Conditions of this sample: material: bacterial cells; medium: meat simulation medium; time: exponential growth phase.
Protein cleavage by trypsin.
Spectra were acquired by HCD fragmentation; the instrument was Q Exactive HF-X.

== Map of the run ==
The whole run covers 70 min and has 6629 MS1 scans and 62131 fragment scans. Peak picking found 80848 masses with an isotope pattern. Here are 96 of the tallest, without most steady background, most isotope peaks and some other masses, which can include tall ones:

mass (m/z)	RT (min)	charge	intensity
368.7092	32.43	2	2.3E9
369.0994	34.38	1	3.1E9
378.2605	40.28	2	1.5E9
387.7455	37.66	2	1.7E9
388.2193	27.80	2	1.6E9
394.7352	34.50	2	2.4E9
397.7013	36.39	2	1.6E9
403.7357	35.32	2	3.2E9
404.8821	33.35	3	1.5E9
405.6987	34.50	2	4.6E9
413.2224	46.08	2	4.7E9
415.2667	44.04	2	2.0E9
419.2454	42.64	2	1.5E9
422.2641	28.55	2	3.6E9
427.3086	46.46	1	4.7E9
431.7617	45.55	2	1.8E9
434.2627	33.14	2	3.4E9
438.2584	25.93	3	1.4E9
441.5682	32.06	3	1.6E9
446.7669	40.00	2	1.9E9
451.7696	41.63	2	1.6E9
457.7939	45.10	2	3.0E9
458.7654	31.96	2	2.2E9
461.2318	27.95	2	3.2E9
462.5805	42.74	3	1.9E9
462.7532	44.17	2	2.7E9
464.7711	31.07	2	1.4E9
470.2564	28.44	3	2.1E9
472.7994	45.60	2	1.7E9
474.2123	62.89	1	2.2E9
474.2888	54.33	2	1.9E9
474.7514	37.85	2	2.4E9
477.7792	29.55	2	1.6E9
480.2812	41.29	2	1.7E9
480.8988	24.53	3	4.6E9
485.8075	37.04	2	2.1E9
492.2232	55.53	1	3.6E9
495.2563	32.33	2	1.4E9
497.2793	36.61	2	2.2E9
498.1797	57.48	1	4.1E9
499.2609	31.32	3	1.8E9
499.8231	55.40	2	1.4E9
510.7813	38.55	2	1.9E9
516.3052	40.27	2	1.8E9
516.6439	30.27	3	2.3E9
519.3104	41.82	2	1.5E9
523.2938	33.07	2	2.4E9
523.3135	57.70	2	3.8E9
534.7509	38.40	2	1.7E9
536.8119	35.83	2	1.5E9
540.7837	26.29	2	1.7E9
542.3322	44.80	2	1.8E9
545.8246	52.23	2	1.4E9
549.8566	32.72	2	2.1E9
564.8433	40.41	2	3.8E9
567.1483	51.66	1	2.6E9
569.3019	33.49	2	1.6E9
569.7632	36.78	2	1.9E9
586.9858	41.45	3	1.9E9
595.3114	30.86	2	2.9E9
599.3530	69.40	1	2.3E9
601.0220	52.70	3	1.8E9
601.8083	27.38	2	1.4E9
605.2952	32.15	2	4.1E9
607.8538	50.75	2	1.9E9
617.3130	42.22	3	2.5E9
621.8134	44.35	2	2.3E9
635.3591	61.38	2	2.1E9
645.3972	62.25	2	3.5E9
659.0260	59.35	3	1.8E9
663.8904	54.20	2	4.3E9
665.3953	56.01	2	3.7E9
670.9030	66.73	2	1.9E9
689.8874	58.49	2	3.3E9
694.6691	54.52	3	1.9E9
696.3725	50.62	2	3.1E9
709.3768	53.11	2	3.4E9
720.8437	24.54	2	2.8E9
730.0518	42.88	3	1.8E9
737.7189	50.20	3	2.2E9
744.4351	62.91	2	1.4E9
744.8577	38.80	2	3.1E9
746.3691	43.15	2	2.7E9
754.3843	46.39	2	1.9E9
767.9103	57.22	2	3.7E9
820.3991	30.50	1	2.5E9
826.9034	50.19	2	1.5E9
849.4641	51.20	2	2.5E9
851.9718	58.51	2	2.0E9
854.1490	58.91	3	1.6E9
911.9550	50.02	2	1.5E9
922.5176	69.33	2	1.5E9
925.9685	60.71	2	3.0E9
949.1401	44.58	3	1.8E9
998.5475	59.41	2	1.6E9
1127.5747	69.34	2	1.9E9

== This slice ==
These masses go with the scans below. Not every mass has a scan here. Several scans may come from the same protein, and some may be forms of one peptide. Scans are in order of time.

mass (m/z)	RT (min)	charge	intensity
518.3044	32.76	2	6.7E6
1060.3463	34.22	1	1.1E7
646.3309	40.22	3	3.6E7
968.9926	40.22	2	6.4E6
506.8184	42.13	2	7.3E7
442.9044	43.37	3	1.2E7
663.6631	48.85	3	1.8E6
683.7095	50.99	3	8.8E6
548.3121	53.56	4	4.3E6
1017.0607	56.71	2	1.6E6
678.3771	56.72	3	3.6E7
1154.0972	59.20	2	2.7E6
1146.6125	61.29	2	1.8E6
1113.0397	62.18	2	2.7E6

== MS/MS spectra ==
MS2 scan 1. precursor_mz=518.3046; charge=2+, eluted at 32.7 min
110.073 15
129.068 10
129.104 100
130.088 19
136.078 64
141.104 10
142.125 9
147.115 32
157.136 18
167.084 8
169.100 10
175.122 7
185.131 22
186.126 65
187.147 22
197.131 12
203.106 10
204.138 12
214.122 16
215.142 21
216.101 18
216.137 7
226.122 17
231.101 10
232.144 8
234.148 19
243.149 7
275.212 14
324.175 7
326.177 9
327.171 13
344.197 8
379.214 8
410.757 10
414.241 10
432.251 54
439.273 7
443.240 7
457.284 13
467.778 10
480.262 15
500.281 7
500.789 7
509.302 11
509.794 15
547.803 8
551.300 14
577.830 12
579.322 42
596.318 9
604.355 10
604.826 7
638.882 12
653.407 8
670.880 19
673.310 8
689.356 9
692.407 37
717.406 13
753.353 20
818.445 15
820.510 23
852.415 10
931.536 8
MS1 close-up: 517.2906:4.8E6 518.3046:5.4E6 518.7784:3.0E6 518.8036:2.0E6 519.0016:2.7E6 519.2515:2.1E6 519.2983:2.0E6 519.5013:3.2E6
Ranking:
* TNKLFPTSK 99%
Ion assignments: y1-H2O = 129.104; y1-NH3 = 130.088; y1 = 147.115; b2 = 216.101; y2-H2O = 216.137; y2 = 234.148; b3-NH3 = 327.171; b3 = 344.197; y7^2+ = 410.757; y4-H2O = 414.241; y4 = 432.251; b4-H2O = 439.273; b4 = 457.284; y8^2+ = 467.778; precursor-H2O^2+ = 509.302; precursor-NH3^2+ = 509.794; y5 = 579.322; b5 = 604.355; y6 = 692.407; y7 = 820.510

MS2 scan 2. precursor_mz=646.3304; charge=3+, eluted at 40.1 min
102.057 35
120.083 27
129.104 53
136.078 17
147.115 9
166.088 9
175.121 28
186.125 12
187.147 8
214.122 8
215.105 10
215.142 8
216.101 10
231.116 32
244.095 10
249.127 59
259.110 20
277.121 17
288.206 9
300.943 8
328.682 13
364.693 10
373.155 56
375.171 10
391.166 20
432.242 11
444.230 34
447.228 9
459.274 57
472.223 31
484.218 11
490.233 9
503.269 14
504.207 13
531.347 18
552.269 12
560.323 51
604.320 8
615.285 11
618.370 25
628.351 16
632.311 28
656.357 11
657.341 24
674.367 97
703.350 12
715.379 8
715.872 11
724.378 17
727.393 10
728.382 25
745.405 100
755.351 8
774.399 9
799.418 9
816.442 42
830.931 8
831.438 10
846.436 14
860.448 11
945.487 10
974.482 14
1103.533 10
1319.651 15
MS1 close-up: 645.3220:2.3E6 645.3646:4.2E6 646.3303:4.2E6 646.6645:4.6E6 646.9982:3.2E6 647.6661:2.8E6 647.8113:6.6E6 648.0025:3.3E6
Ranking:
* EFNVKPYNEAANTGNLR 99%
Ion assignments: a1 = 102.057; F immonium = 120.083; Y immonium = 136.078; y1 = 175.121; internal NV-CO = 186.125; internal NV = 214.122; internal NT = 216.101; internal NE = 244.095; a2 = 249.127; b2-H2O = 259.110; b2 = 277.121; y2 = 288.206; y6-H2O^2+ = 328.682; y7-NH3^2+ = 364.693; b3-H2O = 373.155; internal PYN = 375.171; b3 = 391.166; y4 = 459.274; b4-H2O = 472.223; b4 = 490.233; internal KPYN = 503.269; b9-H2O^2+ = 552.269; y5 = 560.323; b11^2+ = 632.311; y6-H2O = 656.357; y6-NH3 = 657.341; y6 = 674.367; b6 = 715.379; y13^2+ = 724.378; y7-H2O = 727.393; y7-NH3 = 728.382; y7 = 745.405; y8-NH3 = 799.418; y8 = 816.442; y15^2+ = 830.931; y15^2+ isotope = 831.438; b7-H2O = 860.448; y9 = 945.487; b8-H2O = 974.482; b9-H2O = 1103.533; y12 = 1319.651

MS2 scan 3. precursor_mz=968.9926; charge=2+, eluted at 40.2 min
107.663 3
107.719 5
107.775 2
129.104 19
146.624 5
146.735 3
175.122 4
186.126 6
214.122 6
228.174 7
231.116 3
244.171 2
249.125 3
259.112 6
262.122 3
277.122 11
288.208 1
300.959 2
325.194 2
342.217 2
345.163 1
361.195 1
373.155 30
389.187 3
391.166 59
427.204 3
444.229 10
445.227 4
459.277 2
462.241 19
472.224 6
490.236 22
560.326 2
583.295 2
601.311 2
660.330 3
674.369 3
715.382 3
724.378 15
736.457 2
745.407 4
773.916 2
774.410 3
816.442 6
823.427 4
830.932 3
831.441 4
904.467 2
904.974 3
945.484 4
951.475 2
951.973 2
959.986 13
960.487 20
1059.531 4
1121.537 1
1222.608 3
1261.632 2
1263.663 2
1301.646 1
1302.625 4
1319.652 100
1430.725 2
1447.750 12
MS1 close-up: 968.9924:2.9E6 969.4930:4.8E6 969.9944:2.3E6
Same neutral mass as scan 2, at another charge and at about the same time. Recurring here: scan 2's y5, y6, y7, y8, y9, y12, y13^2+ and y15^2+.
Ranking:
* EFNVKPYNEAANTGNLR 99%
Ion assignments: y1 = 175.122; internal NV-CO = 186.126; internal NV = 214.122; internal VK = 228.174; a2 = 249.125; b2-H2O = 259.112; internal FN = 262.122; b2 = 277.122; y2 = 288.208; internal NVK = 342.217; b3-H2O = 373.155; b3 = 391.166; y4 = 459.277; a4 = 462.241; b4-H2O = 472.224; b4 = 490.236; y5 = 560.326; b5-NH3 = 601.311; y12^2+ = 660.330; y6 = 674.369; b6 = 715.382; y13^2+ = 724.378; y7 = 745.407; y14^2+ = 773.916; y8 = 816.442; y15^2+ = 830.932; y15^2+ isotope = 831.441; y16^2+ = 904.467; y16^2+ isotope = 904.974; y9 = 945.484; precursor-H2O^2+ = 959.986; precursor-NH3^2+ = 960.487; y10 = 1059.531; b9 = 1121.537; y11 = 1222.608; y12-H2O = 1301.646; y12-NH3 = 1302.625; y12 = 1319.652; y13-NH3 = 1430.725; y13 = 1447.750

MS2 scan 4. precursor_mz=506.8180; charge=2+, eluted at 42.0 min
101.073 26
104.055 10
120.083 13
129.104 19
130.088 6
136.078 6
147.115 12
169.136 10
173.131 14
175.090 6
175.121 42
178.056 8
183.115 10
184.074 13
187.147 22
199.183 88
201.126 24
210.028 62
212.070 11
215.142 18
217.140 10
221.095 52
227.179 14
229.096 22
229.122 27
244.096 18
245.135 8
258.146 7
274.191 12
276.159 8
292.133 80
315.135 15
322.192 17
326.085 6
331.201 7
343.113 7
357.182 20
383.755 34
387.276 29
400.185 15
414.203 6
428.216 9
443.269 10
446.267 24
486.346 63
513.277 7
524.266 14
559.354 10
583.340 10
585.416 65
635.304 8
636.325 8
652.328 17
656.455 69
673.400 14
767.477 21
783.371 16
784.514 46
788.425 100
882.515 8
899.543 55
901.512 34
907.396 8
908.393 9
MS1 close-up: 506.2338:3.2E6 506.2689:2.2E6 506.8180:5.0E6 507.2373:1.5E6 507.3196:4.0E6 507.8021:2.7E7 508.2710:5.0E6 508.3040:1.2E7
Ranking:
* IDQAVVIVR 99%
Ion assignments: Q immonium = 101.073; y1 = 175.121; a2 = 201.126; b2 = 229.122; y2 = 274.191; internal DQA = 315.135; b3 = 357.182; y3 = 387.276; internal DQAV = 414.203; b4 = 428.216; y4 = 486.346; y5 = 585.416; y6 = 656.455; y7 = 784.514; y8-NH3 = 882.515; y8 = 899.543

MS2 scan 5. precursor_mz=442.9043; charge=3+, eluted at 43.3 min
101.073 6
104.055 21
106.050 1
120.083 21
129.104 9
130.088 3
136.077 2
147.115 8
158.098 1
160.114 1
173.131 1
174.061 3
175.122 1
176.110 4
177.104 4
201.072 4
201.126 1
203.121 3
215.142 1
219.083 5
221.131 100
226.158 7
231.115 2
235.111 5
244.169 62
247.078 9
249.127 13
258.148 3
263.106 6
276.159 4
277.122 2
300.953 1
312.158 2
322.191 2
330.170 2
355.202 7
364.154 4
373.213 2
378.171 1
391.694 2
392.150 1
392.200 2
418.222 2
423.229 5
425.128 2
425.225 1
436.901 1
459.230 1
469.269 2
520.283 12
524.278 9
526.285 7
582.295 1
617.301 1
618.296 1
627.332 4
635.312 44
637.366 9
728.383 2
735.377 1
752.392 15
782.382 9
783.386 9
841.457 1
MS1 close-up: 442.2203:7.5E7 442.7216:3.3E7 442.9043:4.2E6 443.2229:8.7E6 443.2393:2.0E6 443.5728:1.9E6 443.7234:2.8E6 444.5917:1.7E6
Ranking:
* QNDKLTTGFFR 90%
Ion assignments: a1 = 101.073; F immonium = 120.083; y1 = 175.122; b4-NH3^2+ = 235.111; y2 = 322.191; precursor-H2O^3+ = 436.901; y4 = 526.285; b5-NH3 = 582.295; y5 = 627.332; y6 = 728.383; y7 = 841.457
Probably mixed in: TFDFEPK, 2+, precursor 442.22. Ions: y1 = 147.115; y2 = 244.169; b2 = 249.127; b3 = 364.154; y3 = 373.213; y4 = 520.283; y5 = 635.312; y6 = 782.382

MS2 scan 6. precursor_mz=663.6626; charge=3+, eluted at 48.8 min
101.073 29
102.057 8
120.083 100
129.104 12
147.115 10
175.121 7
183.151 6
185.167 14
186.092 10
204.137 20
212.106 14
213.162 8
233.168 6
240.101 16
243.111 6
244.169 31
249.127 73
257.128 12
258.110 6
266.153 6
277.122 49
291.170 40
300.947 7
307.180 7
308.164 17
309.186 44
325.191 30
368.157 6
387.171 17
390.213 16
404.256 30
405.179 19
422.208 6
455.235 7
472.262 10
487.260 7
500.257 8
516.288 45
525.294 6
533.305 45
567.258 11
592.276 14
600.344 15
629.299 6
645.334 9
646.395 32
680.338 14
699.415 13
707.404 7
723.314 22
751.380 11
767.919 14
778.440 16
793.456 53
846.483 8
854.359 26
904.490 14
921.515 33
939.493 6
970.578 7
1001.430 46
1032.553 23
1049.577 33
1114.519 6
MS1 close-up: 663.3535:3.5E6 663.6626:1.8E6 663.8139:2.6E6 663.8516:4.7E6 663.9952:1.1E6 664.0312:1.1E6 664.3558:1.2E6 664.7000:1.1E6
Ranking:
* NSHDLIAM[+15.9949]EDFVIQDPK isolated at M+1 95%
Ion assignments: Q immonium = 101.073; E immonium = 102.057; F immonium = 120.083; y1-H2O = 129.104; y1 = 147.115; y2 = 244.169; y8-H2O^2+ = 472.262; y4 = 487.260; b5 = 567.258; y5 = 600.344; b6 = 680.338; y6 = 699.415; b7 = 751.380; y7 = 846.483

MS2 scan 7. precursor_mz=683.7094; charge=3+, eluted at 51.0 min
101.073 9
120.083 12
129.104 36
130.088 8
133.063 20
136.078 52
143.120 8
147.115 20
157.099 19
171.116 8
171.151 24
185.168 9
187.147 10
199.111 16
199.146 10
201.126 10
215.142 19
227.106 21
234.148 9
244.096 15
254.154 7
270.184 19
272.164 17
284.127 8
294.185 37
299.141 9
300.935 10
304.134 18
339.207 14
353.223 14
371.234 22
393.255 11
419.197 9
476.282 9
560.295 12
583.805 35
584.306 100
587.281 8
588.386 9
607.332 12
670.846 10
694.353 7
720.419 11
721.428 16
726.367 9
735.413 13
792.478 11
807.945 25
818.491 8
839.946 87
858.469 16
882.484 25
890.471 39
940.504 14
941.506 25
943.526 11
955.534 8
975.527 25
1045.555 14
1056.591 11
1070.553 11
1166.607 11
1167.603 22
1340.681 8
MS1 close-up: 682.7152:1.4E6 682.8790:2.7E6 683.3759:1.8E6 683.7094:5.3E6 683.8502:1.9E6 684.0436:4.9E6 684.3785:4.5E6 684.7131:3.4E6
Ranking:
* VGITPLQHM[+15.9949]TYASQLVFK 99%
Ion assignments: Q immonium = 101.073; F immonium = 120.083; a2 = 129.104; y1-NH3 = 130.088; Y immonium = 136.078; internal GI-CO = 143.120; y1 = 147.115; b2 = 157.099; internal GI = 171.116; internal IT-CO = 187.147; internal TP = 199.111; internal IT = 215.142; internal GIT-H2O = 254.154; b3 = 270.184; internal GIT = 272.164; y2 = 294.185; internal PLQ = 339.207; b4-H2O = 353.223; b4 = 371.234; y3 = 393.255; y11^2+ = 670.846; y6 = 721.428; y12-NH3^2+ = 726.367; y7 = 792.478; y14-CH4SO^2+ = 807.945; y14^2+ = 839.946; y15-CH4SO^2+ = 858.469; y15^2+ = 890.471; y17-CH4SO^2+ = 943.526; y8 = 955.534; y17^2+ = 975.527; y9 = 1056.591; y11 = 1340.681
Probably mixed in: VVPEGYLMTVTR, 2+, precursor 682.88. Ions: b2 = 199.146; y5 = 607.332; y6 = 720.419; y8 = 940.504; y10 = 1166.607

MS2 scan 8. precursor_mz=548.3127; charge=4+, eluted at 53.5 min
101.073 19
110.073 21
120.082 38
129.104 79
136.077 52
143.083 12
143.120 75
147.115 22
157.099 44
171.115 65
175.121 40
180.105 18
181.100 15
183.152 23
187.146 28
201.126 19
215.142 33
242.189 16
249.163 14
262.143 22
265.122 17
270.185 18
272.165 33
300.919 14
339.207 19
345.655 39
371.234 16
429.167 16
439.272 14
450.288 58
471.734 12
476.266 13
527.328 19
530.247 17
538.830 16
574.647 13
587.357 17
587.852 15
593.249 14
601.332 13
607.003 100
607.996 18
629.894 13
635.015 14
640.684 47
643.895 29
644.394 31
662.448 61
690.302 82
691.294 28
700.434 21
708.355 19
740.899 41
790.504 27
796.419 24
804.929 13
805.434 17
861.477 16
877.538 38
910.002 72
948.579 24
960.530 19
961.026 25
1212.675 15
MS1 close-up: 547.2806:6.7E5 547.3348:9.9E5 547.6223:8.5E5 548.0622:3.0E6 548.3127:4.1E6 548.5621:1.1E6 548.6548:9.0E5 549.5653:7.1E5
Ranking:
* VGITPLQHMTYASQLVFKR isolated at M+1 99%
Ion assignments: Q immonium = 101.073; H immonium = 110.073; F immonium = 120.082; a2 = 129.104; Y immonium = 136.077; internal GI-CO = 143.120; b2 = 157.099; internal GI = 171.115; y1 = 175.121; internal IT-CO = 187.146; internal IT = 215.142; a3 = 242.189; internal TY = 265.122; b3 = 270.185; internal GIT = 272.165; internal PLQ = 339.207; b4 = 371.234; y7^2+ = 439.272; y3 = 450.288; internal PLQH = 476.266; y14^3+ = 574.647; y15^3+ = 607.003; y16^3+ = 640.684; y5 = 662.448; internal PLQHMT = 708.355; y12^2+ = 740.899; y6 = 790.504; y13-NH3^2+ = 796.419; y13^2+ = 804.929; y13^2+ isotope = 805.434; y14^2+ = 861.477; y7 = 877.538; y15^2+ = 910.002; y8 = 948.579; y16^2+ = 960.530; y16^2+ isotope = 961.026

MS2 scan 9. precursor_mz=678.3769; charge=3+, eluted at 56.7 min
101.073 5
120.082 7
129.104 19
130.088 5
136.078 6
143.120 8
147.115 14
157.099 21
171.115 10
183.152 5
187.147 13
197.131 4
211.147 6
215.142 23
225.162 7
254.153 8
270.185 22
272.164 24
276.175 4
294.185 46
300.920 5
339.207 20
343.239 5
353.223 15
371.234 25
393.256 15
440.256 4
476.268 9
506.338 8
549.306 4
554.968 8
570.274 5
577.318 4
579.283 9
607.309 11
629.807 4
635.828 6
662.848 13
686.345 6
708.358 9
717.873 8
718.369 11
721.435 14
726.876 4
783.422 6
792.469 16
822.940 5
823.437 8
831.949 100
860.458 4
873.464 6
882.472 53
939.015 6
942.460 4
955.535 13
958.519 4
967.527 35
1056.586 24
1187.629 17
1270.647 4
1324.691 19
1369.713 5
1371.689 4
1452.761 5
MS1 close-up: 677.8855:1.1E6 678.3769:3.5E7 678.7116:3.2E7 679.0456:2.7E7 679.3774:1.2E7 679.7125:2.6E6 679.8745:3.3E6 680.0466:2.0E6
Relative to scan 7, this peptide measures about 16.00 Da lighter. Recurring here: that scan's b4, y1, y2, y3, y6, y7, y8 and y9. Shifted by that mass, divided by the ion's charge: scan 7's y11 to 1324.691, y11^2+ to 662.848, y14^2+ to 831.949, y15^2+ to 882.472, y17^2+ to 967.527.
Ranking:
* VGITPLQHMTYASQLVFK 99%
Ion assignments: Q immonium = 101.073; F immonium = 120.082; a2 = 129.104; y1-NH3 = 130.088; Y immonium = 136.078; internal GI-CO = 143.120; y1 = 147.115; b2 = 157.099; internal GI = 171.115; internal PL-CO = 183.152; internal IT-CO = 187.147; y3^2+ = 197.131; internal PL = 211.147; internal IT = 215.142; internal GIT-H2O = 254.153; b3 = 270.185; internal GIT = 272.164; y2-H2O = 276.175; y2 = 294.185; internal PLQ = 339.207; a4 = 343.239; b4-H2O = 353.223; b4 = 371.234; y3 = 393.256; internal TPLQ = 440.256; internal PLQH = 476.268; y4 = 506.338; internal PLQHM = 607.309; y11^2+ = 662.848; internal PLQHMT = 708.358; y12-H2O^2+ = 717.873; y12-NH3^2+ = 718.369; y6 = 721.435; y12^2+ = 726.876; y13^2+ = 783.422; y7 = 792.469; y14-H2O^2+ = 822.940; y14-NH3^2+ = 823.437; y14^2+ = 831.949; y15-H2O^2+ = 873.464; y15^2+ = 882.472; y16^2+ = 939.015; y8 = 955.535; y17-H2O^2+ = 958.519; y17^2+ = 967.527; y9 = 1056.586; y10 = 1187.629; y11 = 1324.691; y12 = 1452.761

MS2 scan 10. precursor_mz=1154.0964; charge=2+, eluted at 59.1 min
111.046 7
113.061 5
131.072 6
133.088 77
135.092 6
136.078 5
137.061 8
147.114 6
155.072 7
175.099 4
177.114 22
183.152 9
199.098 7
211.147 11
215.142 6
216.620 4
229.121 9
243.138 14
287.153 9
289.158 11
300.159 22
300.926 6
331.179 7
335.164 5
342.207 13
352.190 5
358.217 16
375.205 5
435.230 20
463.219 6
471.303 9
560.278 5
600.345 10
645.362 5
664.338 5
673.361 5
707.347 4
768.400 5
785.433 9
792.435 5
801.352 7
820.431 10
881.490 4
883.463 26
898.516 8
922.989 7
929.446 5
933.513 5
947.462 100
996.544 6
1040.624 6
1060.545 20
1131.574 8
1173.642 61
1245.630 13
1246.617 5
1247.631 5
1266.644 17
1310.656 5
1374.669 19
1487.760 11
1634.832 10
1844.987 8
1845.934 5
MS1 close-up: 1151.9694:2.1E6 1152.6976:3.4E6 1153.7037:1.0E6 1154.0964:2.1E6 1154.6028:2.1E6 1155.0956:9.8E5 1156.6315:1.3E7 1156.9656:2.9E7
Ranking:
* IEGYPIFIENALPGEQM[+15.9949]EIK 99%
Ion assignments: Y immonium = 136.078; y1 = 147.114; a2 = 215.142; b2 = 243.138; b3 = 300.159; internal PIF = 358.217; a4 = 435.230; b4 = 463.219; internal PIFI = 471.303; b5 = 560.278; y5-CH4SO = 600.345; y5 = 664.338; b6 = 673.361; a7 = 792.435; b7 = 820.431; y8-CH4SO = 883.463; y16^2+ = 922.989; y8-H2O = 929.446; b8 = 933.513; y8 = 947.462; y9-CH4SO = 996.544; y9 = 1060.545; y10 = 1131.574; y11 = 1245.630; b11 = 1247.631; y12 = 1374.669; y13 = 1487.760; y14 = 1634.832; y16 = 1844.987

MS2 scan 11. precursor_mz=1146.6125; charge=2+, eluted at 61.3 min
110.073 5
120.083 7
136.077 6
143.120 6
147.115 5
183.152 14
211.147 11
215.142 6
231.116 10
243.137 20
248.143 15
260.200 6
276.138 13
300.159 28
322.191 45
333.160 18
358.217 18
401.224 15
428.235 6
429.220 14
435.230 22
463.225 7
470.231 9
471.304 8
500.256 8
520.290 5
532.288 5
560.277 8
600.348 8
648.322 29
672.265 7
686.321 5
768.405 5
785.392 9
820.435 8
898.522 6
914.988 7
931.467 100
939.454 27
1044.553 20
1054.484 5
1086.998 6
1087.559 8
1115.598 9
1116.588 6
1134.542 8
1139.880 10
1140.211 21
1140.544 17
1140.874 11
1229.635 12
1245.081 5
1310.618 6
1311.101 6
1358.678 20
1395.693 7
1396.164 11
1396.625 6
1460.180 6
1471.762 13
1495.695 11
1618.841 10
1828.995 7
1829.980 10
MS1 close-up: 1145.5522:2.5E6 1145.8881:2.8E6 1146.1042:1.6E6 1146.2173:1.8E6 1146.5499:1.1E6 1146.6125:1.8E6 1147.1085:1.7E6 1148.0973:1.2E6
Ranking:
* IEGYPIFIENALPGEQMEIK isolated at M+1 90%
Ion assignments: F immonium = 120.083; Y immonium = 136.077; y1 = 147.115; a2 = 215.142; b2 = 243.137; y2 = 260.200; b3 = 300.159; internal PIF = 358.217; a4 = 435.230; b4 = 463.225; internal PIFI = 471.304; y4 = 520.290; b5 = 560.277; internal PIFIE = 600.348; b7 = 820.435; y16^2+ = 914.988; y8 = 931.467; y9 = 1044.553; y10 = 1115.598; y11 = 1229.635; y12 = 1358.678; y13 = 1471.762; y14 = 1618.841

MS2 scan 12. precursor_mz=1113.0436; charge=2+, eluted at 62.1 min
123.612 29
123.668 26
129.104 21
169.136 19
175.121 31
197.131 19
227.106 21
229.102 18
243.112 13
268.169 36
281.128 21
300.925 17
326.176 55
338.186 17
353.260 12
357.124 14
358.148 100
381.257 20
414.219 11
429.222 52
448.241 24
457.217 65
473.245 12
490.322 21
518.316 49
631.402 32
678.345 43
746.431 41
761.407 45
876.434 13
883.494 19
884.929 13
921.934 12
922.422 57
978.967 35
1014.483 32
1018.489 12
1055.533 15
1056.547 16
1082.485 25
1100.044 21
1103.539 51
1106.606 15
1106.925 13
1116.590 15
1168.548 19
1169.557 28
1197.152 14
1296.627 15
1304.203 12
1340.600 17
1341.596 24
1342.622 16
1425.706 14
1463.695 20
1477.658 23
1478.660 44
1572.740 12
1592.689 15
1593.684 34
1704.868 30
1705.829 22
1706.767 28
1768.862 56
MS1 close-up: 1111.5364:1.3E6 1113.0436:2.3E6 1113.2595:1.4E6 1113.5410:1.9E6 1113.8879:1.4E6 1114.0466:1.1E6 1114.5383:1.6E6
Ranking:
* MPEVPVFETIGM[+15.9949]AEPWGYR 99%
Ion assignments: y1 = 175.121; b2 = 229.102; internal PEV = 326.176; y2 = 338.186; b3 = 358.148; a4 = 429.222; b4 = 457.217; internal PVFE = 473.245; y5 = 678.345; y15^2+ = 884.929; y9-CH4SO = 1018.489; y9 = 1082.485; y11 = 1296.627; y13 = 1572.740; y15-CH4SO = 1704.868; y15 = 1768.862

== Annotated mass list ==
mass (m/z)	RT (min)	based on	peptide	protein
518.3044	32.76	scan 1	TNKLFPTSK	rlmD
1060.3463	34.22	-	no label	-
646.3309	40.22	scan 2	EFNVKPYNEAANTGNLR	rlmD
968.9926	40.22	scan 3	EFNVKPYNEAANTGNLR	rlmD
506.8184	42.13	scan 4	IDQAVVIVR	rlmD
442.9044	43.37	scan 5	QNDKLTTGFFR	rlmD
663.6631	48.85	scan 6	NSHDLIAM[+15.9949]EDFVIQDPK isolated at M+1	rlmD
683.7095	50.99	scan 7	VGITPLQHM[+15.9949]TYASQLVFK	rlmD
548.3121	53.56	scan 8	VGITPLQHMTYASQLVFKR isolated at M+1	rlmD
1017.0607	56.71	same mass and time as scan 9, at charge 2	VGITPLQHMTYASQLVFK	rlmD
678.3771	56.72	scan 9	VGITPLQHMTYASQLVFK	rlmD
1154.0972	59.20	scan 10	IEGYPIFIENALPGEQM[+15.9949]EIK	rlmD
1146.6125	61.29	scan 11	IEGYPIFIENALPGEQMEIK isolated at M+1	rlmD
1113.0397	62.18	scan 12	MPEVPVFETIGM[+15.9949]AEPWGYR	rlmD

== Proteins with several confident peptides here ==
- Scans 1, 2, 3, 4, 5, 6, 7, 8, 9, 10, 11 and 12: 9 peptides of 23S rRNA (Uracil(1939)-C(5))-methyltransferase RlmD (rlmD, A0AAW9JQC8). These scans cover residues 32-51, 85-103, 116-134, 144-154, 156-181, 186-202 and 223-231 of its 458 residues.